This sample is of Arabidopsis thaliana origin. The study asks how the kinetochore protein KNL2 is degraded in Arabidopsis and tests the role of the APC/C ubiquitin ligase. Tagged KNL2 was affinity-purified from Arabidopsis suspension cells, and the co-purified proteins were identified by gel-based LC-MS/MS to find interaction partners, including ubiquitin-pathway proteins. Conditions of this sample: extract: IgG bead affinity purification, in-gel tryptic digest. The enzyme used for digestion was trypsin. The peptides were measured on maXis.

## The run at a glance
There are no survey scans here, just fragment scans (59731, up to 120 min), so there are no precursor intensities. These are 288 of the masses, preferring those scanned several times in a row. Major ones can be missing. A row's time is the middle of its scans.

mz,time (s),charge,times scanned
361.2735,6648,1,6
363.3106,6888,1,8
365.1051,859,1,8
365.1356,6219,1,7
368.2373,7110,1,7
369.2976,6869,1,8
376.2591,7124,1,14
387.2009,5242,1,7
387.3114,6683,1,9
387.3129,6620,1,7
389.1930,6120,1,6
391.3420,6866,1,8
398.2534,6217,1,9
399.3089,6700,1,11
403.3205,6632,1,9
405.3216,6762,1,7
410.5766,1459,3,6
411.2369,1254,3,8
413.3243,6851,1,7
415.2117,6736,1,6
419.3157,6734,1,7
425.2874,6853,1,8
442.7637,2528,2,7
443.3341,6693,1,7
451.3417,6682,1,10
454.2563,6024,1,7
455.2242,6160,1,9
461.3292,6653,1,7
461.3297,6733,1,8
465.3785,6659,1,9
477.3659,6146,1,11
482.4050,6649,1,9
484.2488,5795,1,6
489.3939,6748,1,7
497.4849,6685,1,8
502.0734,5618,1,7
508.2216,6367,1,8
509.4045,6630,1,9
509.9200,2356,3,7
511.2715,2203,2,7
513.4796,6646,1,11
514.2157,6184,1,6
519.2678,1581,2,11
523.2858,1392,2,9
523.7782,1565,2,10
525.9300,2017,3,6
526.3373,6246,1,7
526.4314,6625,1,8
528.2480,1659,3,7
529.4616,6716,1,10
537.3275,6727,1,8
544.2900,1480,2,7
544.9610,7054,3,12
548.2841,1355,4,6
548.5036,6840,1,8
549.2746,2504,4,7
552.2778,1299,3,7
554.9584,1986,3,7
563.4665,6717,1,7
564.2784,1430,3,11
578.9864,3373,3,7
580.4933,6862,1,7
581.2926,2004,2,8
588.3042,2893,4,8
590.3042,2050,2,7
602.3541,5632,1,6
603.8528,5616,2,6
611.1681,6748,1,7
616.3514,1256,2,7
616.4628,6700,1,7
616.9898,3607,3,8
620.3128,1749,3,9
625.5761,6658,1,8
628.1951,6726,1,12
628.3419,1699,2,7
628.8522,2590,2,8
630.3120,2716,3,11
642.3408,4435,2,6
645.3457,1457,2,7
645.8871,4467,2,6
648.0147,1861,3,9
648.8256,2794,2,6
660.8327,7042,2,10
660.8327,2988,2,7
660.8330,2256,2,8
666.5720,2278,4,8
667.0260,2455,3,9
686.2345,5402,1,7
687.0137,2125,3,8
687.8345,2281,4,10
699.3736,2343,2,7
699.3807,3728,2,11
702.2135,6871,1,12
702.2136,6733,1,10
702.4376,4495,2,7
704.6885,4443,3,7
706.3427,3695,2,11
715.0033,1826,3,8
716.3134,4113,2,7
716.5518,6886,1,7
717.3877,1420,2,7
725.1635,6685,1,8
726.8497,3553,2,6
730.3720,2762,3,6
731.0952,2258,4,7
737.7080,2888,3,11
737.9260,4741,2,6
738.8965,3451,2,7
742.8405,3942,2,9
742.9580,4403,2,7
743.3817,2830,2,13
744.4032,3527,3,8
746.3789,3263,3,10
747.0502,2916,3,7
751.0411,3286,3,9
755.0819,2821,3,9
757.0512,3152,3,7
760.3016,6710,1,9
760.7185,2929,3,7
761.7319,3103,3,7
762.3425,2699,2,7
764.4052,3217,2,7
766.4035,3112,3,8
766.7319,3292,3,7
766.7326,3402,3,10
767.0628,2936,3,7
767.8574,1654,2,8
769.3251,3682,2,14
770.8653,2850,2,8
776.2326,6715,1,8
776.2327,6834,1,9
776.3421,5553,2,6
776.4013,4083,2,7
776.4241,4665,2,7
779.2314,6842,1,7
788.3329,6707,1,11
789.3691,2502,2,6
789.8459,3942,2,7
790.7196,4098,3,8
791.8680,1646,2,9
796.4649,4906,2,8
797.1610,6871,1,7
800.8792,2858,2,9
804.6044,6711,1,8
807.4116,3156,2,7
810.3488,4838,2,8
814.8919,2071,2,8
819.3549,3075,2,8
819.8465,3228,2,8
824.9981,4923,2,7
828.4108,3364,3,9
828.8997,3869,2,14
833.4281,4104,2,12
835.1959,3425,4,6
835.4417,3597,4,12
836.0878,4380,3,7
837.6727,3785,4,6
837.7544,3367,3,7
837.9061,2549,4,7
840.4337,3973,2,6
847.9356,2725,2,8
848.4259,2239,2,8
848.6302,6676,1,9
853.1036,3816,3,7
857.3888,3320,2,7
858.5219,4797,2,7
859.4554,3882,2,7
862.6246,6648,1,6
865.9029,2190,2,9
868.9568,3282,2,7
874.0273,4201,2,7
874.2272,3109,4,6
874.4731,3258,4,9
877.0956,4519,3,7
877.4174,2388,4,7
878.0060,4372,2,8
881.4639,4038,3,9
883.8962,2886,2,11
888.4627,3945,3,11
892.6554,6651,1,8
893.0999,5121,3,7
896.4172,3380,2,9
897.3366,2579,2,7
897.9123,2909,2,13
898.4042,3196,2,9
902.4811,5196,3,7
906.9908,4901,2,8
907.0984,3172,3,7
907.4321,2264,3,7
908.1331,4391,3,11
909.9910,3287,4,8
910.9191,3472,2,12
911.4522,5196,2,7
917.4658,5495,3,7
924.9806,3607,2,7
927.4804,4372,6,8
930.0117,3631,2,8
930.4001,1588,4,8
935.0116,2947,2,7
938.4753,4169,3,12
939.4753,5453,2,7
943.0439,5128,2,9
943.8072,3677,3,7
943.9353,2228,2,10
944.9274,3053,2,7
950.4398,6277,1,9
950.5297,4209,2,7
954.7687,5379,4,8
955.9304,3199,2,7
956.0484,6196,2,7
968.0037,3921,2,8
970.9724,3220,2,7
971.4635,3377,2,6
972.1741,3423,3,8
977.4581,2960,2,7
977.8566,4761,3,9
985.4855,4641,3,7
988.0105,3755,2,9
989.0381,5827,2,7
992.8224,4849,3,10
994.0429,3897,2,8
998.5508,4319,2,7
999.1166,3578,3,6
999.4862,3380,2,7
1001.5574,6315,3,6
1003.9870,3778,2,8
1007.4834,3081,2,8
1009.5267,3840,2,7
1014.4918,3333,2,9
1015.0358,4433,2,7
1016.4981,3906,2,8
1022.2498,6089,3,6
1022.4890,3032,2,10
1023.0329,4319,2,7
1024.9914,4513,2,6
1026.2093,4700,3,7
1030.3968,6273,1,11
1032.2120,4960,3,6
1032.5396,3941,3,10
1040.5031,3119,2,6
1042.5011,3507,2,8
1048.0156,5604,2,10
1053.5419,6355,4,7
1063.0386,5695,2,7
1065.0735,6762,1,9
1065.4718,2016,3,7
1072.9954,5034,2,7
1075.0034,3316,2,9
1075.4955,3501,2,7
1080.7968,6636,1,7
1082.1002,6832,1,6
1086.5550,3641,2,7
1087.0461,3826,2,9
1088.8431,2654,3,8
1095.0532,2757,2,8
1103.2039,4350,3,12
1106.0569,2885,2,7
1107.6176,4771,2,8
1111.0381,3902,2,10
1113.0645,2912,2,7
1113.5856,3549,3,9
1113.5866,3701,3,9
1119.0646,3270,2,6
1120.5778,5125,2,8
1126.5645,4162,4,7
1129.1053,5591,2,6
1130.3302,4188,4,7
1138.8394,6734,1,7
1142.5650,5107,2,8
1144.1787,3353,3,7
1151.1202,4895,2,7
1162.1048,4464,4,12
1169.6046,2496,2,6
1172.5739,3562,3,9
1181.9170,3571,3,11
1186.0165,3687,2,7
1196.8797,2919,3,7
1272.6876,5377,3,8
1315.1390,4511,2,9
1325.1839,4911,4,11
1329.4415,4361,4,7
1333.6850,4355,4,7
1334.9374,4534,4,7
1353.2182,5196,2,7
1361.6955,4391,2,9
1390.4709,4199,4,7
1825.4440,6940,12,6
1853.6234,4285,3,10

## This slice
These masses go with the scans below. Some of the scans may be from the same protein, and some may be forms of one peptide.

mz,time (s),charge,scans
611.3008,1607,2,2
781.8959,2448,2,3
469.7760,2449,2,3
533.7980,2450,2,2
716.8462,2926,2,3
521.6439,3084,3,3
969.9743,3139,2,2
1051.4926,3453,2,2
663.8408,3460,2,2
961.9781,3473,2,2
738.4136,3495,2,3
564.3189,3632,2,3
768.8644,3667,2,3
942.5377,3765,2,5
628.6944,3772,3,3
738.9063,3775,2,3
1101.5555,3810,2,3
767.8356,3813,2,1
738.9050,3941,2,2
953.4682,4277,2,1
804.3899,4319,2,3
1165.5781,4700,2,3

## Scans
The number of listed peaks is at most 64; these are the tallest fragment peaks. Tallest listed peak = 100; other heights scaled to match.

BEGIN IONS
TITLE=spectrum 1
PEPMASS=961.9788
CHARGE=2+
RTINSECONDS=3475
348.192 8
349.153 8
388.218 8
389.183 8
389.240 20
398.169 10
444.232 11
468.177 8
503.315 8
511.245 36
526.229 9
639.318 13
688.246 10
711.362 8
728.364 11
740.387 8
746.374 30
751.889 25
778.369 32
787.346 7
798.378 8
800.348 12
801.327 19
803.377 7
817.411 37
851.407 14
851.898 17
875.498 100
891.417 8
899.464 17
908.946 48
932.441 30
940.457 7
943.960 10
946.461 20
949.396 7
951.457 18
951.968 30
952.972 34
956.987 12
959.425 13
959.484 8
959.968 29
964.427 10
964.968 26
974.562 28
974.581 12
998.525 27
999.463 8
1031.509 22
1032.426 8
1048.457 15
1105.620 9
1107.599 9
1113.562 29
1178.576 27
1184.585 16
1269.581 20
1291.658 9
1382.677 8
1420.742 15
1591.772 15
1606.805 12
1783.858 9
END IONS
Matched peaks:
503.315	y5
875.498	y8
974.562	y9
1420.742	y13
1606.805	y15
949.396	b9
1048.457	b10
688.246	b7-NH3
800.348	b8-H2O
801.327	b8-NH3
952.972	precursor-H2O^2+
Leading candidate: QSTGESDLMVPFQLAATK
Confidence in the match: 90%

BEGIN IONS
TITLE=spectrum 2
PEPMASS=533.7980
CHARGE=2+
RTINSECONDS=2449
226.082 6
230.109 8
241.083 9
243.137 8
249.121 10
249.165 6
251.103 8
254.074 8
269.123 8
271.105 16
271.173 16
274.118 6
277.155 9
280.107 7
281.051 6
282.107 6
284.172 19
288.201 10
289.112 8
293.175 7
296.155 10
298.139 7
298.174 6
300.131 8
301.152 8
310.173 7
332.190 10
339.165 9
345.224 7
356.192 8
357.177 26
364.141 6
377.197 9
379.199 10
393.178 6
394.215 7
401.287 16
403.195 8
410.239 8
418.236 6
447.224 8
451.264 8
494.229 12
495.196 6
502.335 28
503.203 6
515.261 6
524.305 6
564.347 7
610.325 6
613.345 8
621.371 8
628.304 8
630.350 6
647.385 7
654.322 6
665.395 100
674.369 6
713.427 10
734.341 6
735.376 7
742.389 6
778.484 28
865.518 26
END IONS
Matched peaks:
288.201	y2
401.287	y3
502.335	y4
665.395	y5
778.484	y6
865.518	y7
289.112	b3
271.173	y2-NH3
647.385	y5-H2O
271.105	b3-H2O
Leading candidate: SNSLYTILR
Confidence in the match: 99%

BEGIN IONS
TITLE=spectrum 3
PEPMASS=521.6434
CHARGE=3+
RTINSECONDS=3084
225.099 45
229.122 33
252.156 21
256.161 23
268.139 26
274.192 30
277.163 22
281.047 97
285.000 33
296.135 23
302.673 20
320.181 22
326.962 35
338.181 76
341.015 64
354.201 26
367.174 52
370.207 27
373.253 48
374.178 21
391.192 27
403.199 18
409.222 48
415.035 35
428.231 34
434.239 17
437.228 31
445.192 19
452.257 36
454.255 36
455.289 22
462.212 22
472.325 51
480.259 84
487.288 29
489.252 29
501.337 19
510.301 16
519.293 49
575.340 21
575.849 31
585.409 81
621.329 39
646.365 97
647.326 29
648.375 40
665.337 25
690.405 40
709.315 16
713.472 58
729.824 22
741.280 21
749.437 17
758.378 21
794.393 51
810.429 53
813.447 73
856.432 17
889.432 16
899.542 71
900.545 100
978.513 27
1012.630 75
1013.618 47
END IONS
Matched peaks:
274.192	y2
373.253	y3
472.325	y4
585.409	y5
713.472	y6
899.542	y7
1012.630	y8
575.340	y9^2+
256.161	b3
978.513	b9
455.289	y4-NH3
646.365	b7-H2O
296.135	internal ASH
338.181	internal SHL
367.174	internal AASH
409.222	internal ASHL
428.231	internal LWQ
437.228	internal HLW
Leading candidate: AIAASHLWQLVVVR
Confidence in the match: 99%

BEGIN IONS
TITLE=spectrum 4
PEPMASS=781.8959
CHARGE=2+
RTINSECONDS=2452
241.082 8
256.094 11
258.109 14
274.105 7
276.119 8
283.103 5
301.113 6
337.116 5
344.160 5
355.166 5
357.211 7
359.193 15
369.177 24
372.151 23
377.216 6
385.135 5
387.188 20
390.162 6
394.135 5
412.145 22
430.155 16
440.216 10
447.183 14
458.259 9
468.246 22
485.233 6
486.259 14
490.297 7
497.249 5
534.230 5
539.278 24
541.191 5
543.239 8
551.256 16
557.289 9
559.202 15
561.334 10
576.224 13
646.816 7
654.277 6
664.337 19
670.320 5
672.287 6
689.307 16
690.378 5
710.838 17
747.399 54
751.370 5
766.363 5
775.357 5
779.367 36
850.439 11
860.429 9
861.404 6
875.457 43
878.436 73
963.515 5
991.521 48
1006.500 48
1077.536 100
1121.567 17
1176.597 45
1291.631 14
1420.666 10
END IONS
Matched peaks:
377.216	y3
490.297	y4
561.334	y5
690.378	y6
747.399	y7
875.457	y8
1006.500	y9
1077.536	y10
539.278	y10^2+
1176.597	y11
274.105	b3
387.188	b4
486.259	b5
557.289	b6
256.094	b3-H2O
369.177	b4-H2O
468.246	b5-H2O
670.320	b7-H2O
359.193	a4
458.259	a5
258.109	internal GEA
357.211	internal GSIV
Leading candidate: EGSIVAMQGEALTTR
Confidence in the match: 99%

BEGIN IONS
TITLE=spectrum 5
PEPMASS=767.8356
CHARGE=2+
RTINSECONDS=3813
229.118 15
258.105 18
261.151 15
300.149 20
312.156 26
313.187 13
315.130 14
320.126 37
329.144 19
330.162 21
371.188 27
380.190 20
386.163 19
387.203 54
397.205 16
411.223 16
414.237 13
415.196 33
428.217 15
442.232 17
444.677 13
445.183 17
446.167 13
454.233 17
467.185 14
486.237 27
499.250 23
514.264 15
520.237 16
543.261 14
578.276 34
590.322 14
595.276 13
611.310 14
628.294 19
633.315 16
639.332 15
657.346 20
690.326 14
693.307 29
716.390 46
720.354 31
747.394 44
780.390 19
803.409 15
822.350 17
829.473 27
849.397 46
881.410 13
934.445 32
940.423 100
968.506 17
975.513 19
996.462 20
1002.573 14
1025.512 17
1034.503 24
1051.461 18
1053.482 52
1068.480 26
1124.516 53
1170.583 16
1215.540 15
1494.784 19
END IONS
Matched peaks:
520.237	y4
633.315	y5
780.390	y6
940.423	y7
1068.480	y8
1215.540	y9
320.126	b3
467.185	b4
1051.461	y8-NH3
Leading candidate: GDFFQC[Carbamidomethyl]FLEESR
Confidence in the match: 99%

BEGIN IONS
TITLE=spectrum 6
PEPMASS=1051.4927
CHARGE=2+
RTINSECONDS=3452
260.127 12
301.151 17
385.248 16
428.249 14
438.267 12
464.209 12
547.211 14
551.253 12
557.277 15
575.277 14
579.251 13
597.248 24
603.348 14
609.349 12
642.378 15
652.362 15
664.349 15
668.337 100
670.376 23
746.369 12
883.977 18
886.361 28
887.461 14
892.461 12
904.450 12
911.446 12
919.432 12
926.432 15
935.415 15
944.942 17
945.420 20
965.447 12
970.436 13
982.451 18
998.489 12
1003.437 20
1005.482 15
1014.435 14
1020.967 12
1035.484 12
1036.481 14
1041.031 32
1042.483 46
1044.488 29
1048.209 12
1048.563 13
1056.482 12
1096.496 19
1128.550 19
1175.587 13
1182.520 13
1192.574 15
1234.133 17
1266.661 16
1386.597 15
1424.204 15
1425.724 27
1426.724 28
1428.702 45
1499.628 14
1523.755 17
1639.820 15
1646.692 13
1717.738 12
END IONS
Matched peaks:
886.361	y7
1096.496	y9
1499.628	y13
1646.692	y14
1717.738	y15
385.248	b4
603.348	b6
935.415	y17-H2O^2+
438.267	b5-H2O
1042.483	precursor-H2O^2+
Leading candidate: TLGLAFNSDSPLSDEC[Carbamidomethyl]TFK
Confidence in the match: 90%

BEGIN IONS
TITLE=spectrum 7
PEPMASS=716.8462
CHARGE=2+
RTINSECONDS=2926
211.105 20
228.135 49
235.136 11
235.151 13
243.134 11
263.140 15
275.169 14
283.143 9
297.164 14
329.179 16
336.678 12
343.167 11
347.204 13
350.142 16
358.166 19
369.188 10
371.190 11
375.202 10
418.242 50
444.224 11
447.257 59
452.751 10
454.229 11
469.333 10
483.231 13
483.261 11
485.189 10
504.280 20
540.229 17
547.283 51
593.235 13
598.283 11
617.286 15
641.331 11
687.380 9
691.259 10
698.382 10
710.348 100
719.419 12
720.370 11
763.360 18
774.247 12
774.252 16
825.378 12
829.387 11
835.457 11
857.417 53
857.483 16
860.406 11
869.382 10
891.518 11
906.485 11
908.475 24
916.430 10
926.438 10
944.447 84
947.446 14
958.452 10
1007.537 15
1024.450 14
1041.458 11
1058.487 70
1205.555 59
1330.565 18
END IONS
Matched peaks:
347.204	y3
418.242	y4
547.283	y5
710.348	y6
857.417	y7
944.447	y8
1058.487	y9
1205.555	y10
228.135	b2
375.202	b3
926.438	y8-H2O
1041.458	y9-NH3
211.105	b2-NH3
869.382	b7-NH3
Leading candidate: LNFNSFYEATAR
Confidence in the match: 99%

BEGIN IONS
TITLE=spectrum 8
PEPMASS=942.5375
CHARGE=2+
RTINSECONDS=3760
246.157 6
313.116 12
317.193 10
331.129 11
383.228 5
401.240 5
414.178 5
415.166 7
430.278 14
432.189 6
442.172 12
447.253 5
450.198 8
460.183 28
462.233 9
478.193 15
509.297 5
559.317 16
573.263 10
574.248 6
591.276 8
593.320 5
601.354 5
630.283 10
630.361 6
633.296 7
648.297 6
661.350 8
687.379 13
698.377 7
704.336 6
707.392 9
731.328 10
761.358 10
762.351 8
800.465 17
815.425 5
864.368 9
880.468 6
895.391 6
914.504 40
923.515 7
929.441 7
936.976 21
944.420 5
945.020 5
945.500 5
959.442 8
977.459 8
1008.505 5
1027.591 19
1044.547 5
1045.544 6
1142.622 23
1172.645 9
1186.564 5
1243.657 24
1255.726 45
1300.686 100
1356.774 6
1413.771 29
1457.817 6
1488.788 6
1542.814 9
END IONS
Matched peaks:
661.350	y6
1255.726	y12
1356.774	y13
1457.817	y14
914.504	y9-H2O
1027.591	y10-H2O
Leading candidate: LLAETTPILATVTEGLNK
Confidence in the match: 60%

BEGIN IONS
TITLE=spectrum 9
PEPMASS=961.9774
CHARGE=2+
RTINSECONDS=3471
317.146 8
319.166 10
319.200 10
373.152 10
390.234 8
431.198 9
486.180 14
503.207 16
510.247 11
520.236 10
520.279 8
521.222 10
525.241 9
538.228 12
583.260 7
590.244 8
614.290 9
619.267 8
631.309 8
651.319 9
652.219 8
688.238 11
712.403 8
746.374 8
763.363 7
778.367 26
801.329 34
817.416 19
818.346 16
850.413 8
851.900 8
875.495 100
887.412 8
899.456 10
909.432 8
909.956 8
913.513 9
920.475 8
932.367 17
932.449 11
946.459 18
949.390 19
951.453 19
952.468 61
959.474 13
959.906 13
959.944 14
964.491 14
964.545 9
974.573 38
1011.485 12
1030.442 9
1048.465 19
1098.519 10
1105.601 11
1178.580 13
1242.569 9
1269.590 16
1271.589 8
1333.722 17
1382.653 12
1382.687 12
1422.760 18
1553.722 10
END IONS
The same precursor as scan 1 and at about the same time. The peaks in common include scan 1's b9, b10, y8 and y9.
Matched peaks:
319.200	y3
390.234	y4
875.495	y8
974.573	y9
1105.601	y10
1333.722	y12
317.146	b3
503.207	b5
590.244	b6
818.346	b8
949.390	b9
1048.465	b10
486.180	b5-NH3
688.238	b7-NH3
801.329	b8-NH3
932.367	b9-NH3
1030.442	b10-H2O
Leading candidate: QSTGESDLMVPFQLAATK
Confidence in the match: 90%
Probable second peptide in the scan: MASTFIGNSTSIQEMFR, charge 2, m/z 960.46; its peaks: b5 538.228, b6 651.319, y8 1011.485, y9 1098.519, y11 1269.590

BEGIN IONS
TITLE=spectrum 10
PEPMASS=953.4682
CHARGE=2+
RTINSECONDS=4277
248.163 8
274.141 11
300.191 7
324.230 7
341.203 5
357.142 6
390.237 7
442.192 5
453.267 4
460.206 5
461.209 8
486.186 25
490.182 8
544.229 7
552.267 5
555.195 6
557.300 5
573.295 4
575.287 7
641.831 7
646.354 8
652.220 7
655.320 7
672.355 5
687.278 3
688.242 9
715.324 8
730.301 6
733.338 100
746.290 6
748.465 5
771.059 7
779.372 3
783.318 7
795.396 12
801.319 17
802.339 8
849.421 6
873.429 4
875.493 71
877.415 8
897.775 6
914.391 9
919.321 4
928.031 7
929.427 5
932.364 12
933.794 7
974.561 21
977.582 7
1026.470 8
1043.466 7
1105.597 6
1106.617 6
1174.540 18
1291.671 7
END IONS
Relative to scan 9, the neutral mass is about 17.02 Da lighter. Recurring here: scan 9's y4, y8, y9 and y10. Moved by the same mass: that scan's b5 to 486.186, b8 to 801.319, b9 to 932.364.
Matched peaks:
248.163	y2
390.237	y4
875.493	y8
974.561	y9
1105.597	y10
357.142	b4
486.186	b5
688.242	b7
801.319	b8
932.364	b9
795.396	y15-NH3^2+
555.195	b6-H2O
783.318	b8-H2O
Leading candidate: [Gln->pyro-Glu]-QSTGESDLMVPFQLAATK
Confidence in the match: 90%
Probable second peptide in the scan: FFTPEEYFIPSSTSPGT, charge 2, m/z 953.94; its peaks: y3 274.141, y8 733.338, b7 914.391, b9 1174.540

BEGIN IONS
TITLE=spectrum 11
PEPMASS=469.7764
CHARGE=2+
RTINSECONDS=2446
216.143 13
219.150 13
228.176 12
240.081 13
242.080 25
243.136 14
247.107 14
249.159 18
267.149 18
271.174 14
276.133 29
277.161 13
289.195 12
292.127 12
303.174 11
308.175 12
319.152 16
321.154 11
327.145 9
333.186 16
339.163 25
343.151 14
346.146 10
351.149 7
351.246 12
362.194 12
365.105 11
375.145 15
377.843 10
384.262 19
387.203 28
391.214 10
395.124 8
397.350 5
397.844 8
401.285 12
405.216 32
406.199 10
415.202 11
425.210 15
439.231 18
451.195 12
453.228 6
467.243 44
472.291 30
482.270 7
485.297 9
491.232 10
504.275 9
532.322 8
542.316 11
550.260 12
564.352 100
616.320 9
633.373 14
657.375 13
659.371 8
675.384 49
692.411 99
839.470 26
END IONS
Matched peaks:
401.285	y3
564.352	y4
692.411	y5
839.470	y6
271.174	y2-NH3
384.262	y3-NH3
675.384	y5-NH3
219.150	a2
405.216	internal QYL
Leading candidate: VFQYLIR
Confidence in the match: 80%

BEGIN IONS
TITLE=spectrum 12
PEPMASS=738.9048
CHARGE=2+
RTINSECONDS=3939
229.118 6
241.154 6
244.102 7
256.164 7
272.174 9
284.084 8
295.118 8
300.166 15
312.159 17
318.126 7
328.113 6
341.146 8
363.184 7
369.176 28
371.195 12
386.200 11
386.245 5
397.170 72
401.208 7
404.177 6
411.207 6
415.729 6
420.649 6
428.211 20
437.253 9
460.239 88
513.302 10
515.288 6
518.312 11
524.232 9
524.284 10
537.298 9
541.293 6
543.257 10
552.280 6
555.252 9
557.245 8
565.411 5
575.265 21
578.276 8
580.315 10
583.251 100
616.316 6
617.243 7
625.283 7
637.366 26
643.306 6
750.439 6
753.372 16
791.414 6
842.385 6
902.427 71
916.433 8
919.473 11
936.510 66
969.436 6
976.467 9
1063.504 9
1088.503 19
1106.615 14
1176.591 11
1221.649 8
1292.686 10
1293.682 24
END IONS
Matched peaks:
437.253	y3
524.284	y4
637.366	y5
750.439	y6
936.510	y8
1106.615	y10
1221.649	y11
1292.686	y12
256.164	b3
371.195	b4
428.211	b5
541.293	b6
919.473	y8-NH3
460.239	y8-NH3^2+
580.315	b7-H2O
513.302	a6
Leading candidate: AIAN[Deamidated]GIGEILSVYR
Confidence in the match: 99%

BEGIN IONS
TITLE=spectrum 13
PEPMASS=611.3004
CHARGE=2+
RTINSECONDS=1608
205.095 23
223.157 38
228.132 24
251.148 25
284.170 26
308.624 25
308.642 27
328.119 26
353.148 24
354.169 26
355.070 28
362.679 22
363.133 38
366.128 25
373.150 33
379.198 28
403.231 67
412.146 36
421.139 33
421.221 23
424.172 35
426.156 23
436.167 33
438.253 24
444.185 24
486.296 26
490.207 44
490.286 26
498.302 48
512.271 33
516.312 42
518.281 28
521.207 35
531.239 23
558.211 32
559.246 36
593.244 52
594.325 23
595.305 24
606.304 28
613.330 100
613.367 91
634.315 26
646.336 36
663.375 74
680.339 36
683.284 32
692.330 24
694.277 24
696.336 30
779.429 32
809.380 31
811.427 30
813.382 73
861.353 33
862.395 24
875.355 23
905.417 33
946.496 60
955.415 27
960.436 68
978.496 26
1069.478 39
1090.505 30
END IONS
Matched peaks:
284.170	y2
498.302	y4
613.330	y5
946.496	y8
363.133	b3
Leading candidate: M[Oxidation]QSFVDTLHK
Confidence in the match: 90%

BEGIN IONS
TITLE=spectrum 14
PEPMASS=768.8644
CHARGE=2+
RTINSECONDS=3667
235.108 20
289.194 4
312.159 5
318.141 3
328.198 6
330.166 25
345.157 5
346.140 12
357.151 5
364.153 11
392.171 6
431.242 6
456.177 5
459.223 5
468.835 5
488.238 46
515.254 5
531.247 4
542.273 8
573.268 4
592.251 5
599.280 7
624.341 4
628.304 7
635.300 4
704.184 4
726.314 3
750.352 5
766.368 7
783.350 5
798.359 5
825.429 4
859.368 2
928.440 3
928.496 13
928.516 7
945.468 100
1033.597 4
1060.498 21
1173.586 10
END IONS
Matched peaks:
488.238	y4
635.300	y5
945.468	y8
1060.498	y9
1173.586	y10
364.153	b3
928.440	y8-NH3
346.140	b3-H2O
459.223	b4-H2O
235.108	a2
312.159	internal DPV
330.166	internal TLD
Leading candidate: DFTLDPVNFPEDK
Confidence in the match: 90%

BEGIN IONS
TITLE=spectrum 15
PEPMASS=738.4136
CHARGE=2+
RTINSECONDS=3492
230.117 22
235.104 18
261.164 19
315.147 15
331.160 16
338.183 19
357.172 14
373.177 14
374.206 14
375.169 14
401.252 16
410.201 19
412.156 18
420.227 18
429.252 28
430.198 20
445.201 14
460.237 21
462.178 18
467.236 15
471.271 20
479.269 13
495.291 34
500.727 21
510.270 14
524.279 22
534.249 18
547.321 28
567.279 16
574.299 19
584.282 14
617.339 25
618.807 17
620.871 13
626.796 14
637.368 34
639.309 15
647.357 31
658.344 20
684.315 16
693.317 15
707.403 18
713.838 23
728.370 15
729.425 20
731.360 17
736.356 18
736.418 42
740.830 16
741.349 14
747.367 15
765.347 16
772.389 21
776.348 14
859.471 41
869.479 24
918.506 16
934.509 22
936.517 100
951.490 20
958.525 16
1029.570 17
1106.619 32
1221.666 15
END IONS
Against scan 12, the neutral mass is about 0.98 Da lighter. Shared peaks include scan 12's y4, y5, y8 and y10.
Matched peaks:
338.183	y2
524.279	y4
637.368	y5
936.517	y8
1106.619	y10
420.227	y3-NH3
918.506	y8-H2O
410.201	b5-NH3
Leading candidate: AIANGIGEILSVYR
Confidence in the match: 90%
Probable second peptide in the scan: GSGFVAVEIPFTPR, charge 2, m/z 738.90; its peaks: y5 617.339, b8 747.367, y7 859.471, y9 1029.570

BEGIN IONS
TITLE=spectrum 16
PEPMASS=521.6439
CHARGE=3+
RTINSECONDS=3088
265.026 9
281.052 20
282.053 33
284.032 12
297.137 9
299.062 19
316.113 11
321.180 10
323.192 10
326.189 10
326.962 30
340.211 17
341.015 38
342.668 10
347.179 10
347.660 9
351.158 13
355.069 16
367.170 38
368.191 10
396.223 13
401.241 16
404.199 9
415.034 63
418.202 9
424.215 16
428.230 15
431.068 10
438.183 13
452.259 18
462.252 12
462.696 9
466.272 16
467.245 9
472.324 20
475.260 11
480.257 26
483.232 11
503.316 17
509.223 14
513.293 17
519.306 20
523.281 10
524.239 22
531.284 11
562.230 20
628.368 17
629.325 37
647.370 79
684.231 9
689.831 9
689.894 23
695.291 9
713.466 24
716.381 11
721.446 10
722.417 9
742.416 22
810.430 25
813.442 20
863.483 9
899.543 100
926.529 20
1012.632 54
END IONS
The same precursor as scan 3 and at about the same time. The peaks in common include that scan's y4, y6, y7 and y8.
Matched peaks:
472.324	y4
713.466	y6
899.543	y7
1012.632	y8
689.894	y12^2+
396.223	b5-H2O
Leading candidate: AIAASHLWQLVVVR
Confidence in the match: 90%

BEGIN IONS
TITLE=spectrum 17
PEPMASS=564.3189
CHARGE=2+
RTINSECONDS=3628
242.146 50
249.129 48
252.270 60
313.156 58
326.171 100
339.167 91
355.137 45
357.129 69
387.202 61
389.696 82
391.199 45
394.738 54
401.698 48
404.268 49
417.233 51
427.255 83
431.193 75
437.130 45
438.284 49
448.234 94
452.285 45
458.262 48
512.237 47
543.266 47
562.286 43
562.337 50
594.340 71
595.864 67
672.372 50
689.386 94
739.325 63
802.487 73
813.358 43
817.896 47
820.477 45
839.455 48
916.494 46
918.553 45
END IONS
Matched peaks:
689.386	y6
326.171	b3
Leading candidate: DPLLIEDGKK
Confidence in the match: 35%

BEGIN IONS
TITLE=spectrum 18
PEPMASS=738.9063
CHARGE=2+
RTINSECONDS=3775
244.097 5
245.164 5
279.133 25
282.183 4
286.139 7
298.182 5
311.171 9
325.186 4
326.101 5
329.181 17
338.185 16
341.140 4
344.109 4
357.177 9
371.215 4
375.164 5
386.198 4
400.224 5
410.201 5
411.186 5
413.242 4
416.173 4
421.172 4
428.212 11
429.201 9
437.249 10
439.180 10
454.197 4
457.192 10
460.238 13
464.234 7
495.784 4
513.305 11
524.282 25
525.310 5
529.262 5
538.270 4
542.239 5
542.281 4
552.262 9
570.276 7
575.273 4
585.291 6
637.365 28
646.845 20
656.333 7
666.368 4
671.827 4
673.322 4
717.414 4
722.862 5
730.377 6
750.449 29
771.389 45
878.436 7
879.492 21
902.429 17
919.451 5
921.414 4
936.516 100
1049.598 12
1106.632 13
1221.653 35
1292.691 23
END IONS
The same precursor as scan 12, but 3 min earlier. The peaks in common include scan 12's y3, y4, y5, y6, y8, y10, y11 and y12.
Matched peaks:
338.185	y2
437.249	y3
524.282	y4
637.365	y5
750.449	y6
879.492	y7
936.516	y8
1049.598	y9
525.310	y9^2+
1106.632	y10
1221.653	y11
1292.691	y12
646.845	y12^2+
428.212	b5
410.201	b5-H2O
411.186	b5-NH3
286.139	internal N[Deamidated]GI
357.177	internal IAN[Deamidated]G
413.242	internal IGEI
Leading candidate: AIAN[Deamidated]GIGEILSVYR
Confidence in the match: 98%

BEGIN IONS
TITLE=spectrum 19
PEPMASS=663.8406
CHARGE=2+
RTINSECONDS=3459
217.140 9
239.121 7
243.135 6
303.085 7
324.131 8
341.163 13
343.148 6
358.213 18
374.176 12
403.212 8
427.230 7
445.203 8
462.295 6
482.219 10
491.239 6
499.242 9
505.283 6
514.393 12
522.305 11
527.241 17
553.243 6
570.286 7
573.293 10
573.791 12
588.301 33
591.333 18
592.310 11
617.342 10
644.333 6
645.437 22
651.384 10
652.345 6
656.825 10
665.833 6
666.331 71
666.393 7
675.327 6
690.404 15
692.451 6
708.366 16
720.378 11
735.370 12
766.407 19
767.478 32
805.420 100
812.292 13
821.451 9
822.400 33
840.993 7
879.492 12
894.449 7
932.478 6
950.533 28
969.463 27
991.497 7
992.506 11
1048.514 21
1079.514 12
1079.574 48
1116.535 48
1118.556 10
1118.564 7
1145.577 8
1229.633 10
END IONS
Matched peaks:
491.239	y4
588.301	y5
735.370	y6
822.400	y7
969.463	y8
1116.535	y9
1229.633	y10
358.213	b3
505.283	b4
592.310	b5
1079.514	b9
570.286	y5-H2O
Leading candidate: PLFFSFPQDTK
Confidence in the match: 99%

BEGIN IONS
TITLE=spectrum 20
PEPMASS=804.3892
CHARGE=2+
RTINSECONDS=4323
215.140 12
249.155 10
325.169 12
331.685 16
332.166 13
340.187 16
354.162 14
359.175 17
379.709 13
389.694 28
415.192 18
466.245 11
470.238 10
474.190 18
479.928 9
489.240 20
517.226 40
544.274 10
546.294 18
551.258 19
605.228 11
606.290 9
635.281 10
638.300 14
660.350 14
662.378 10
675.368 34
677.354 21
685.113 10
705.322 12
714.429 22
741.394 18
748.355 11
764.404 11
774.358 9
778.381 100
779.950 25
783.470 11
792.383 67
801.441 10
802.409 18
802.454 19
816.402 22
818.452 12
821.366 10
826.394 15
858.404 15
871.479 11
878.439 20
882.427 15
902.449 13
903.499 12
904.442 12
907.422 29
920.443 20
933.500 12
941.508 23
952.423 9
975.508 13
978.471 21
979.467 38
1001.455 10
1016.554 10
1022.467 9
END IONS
Matched peaks:
677.354	y7
792.383	y8
978.471	y9
354.162	b3
517.226	b4
816.402	b6
Leading candidate: [Gln->pyro-Glu]-QELYLWDSVASSAR
Confidence in the match: 90%

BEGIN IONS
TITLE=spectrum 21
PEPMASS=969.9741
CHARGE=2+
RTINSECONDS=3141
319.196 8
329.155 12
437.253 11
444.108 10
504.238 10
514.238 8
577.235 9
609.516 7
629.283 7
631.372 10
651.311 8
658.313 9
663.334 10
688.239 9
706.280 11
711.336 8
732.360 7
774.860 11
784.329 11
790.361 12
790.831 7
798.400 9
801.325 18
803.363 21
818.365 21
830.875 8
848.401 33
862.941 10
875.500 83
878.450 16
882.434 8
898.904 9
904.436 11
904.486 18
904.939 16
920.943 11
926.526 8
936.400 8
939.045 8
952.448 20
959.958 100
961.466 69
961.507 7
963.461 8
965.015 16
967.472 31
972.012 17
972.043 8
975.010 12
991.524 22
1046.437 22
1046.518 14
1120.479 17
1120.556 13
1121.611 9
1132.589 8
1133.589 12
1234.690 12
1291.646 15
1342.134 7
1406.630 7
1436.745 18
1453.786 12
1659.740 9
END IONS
Relative to scan 9, this peptide measures about 15.99 Da heavier. Shared peaks include that scan's b8, y3 and y8. Moved by the same mass: that scan's y10 to 1121.611.
Matched peaks:
319.196	y3
631.372	y6
875.500	y8
1121.611	y10
1234.690	y11
1436.745	y13
818.365	b8
688.239	b7-NH3
801.325	b8-NH3
1046.437	b10-H2O
790.361	a8
961.466	precursor-NH3^2+
Leading candidate: QSTGESDLM[Oxidation]VPFQLAATK
Confidence in the match: 90%

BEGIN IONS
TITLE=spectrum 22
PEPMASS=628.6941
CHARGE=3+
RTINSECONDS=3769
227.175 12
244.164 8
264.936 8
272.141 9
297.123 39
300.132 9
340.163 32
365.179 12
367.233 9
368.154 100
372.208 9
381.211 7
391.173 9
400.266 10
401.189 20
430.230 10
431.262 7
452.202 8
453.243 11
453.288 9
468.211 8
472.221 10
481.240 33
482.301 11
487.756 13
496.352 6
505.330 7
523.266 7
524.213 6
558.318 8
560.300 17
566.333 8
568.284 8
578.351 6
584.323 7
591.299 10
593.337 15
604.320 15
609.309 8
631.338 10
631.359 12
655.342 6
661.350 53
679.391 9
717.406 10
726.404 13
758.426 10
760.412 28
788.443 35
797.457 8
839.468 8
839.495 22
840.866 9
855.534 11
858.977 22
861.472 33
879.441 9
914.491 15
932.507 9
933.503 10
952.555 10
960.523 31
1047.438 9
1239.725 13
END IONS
Matched peaks:
431.262	y4
560.300	y5
661.350	y6
760.412	y7
861.472	y8
932.507	y9
227.175	b2
726.404	b7
839.495	b8
952.555	b9
272.141	y5-NH3^2+
914.491	y9-H2O
933.503	y9 isotope
Leading candidate: LLAETTPILATVTEGLNK
Confidence in the match: 99%

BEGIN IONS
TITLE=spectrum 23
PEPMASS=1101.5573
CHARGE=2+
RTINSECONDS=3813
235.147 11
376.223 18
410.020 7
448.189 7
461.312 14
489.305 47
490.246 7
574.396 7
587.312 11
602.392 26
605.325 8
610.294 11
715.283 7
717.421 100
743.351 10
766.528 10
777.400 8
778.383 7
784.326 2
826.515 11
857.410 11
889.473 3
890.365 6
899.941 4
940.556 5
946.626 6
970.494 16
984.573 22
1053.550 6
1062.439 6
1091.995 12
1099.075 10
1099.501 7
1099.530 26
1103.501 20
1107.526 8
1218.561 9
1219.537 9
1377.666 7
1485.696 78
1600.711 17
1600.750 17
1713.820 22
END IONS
Matched peaks:
610.294	y5
1062.439	y9
1218.561	y11
1485.696	y14
743.351	y14^2+
1600.711	y15
1713.820	y16
857.410	y16^2+
970.494	y18^2+
376.223	b3
489.305	b4
602.392	b5
717.421	b6
984.573	b9
235.147	a2
461.312	a4
574.396	a5
Leading candidate: YVLILDPGIGVDSSYGTYNR
Confidence in the match: 90%

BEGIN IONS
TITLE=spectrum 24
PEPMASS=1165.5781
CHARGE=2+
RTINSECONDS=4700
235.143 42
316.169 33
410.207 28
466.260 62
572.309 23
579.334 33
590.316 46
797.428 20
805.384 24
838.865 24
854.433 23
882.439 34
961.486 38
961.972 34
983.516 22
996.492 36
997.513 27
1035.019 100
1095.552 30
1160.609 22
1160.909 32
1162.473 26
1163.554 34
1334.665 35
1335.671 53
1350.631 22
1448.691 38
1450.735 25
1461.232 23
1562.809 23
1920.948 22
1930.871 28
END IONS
Matched peaks:
590.316	y5
1095.552	y9
1334.665	y12
1448.691	y13
1920.948	y17
410.207	b3
882.439	b7
996.492	b8
572.309	y5-H2O
235.143	a2
1335.671	y12 isotope
Leading candidate: VYFPDFLNPAAATFWSNEIK
Confidence in the match: 90%

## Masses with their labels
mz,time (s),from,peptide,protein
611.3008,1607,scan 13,M[Oxidation]QSFVDTLHK,Maltase (A0A7G2FDZ4)
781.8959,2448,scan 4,EGSIVAMQGEALTTR,Maltase (A0A7G2FDZ4)
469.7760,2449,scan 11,VFQYLIR (uncertain),"GCP4, if the peptide is right"
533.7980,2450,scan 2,SNSLYTILR,GCP4
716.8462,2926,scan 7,LNFNSFYEATAR,GCP4
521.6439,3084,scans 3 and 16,AIAASHLWQLVVVR,GCP4
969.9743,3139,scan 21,QSTGESDLM[Oxidation]VPFQLAATK,GCP4
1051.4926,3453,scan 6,TLGLAFNSDSPLSDEC[Carbamidomethyl]TFK,GCP4
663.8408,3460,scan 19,PLFFSFPQDTK,Maltase (A0A7G2FDZ4)
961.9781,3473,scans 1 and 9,QSTGESDLMVPFQLAATK,GCP4
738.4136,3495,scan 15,AIANGIGEILSVYR,GCP4
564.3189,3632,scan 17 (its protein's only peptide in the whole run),DPLLIEDGKK (only a guess),"hypothetical protein (A0A654F247), if the peptide is right (rests on one peptide)"
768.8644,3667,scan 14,DFTLDPVNFPEDK,Maltase (A0A7G2FDZ4)
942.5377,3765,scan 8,LLAETTPILATVTEGLNK (uncertain),"GCP4, if the peptide is right"
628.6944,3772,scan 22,LLAETTPILATVTEGLNK,GCP4
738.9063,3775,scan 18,AIAN[Deamidated]GIGEILSVYR,GCP4
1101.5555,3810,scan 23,YVLILDPGIGVDSSYGTYNR,Maltase (A0A7G2FDZ4)
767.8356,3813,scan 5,GDFFQC[Carbamidomethyl]FLEESR,GCP4
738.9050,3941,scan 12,AIAN[Deamidated]GIGEILSVYR,GCP4
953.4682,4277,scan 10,[Gln->pyro-Glu]-QSTGESDLMVPFQLAATK,GCP4
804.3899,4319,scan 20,[Gln->pyro-Glu]-QELYLWDSVASSAR,Maltase (A0A7G2FDZ4)
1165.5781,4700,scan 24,VYFPDFLNPAAATFWSNEIK,Maltase (A0A7G2FDZ4)

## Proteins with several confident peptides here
- Scans 1, 2, 3, 5, 6, 7, 9, 10, 12, 15, 16, 18, 21 and 22: 8 peptides of Gamma-tubulin complex component 4 (GCP4, Q9M350). These scans cover residues 26-44, 116-129, 139-156, 385-398, 417-428, 437-454, 692-700 and 720-731 of its 745 residues. Scans 8 and 11 may belong here too.
- Scans 4, 13, 14, 19, 20, 23 and 24: 7 peptides of Maltase (AT9943_LOCUS18913, A0A7G2FDZ4). These scans cover residues 778-800, 805-824, 848-867, 1046-1059, 1089-1099 and 1168-1182 of its 1324 residues.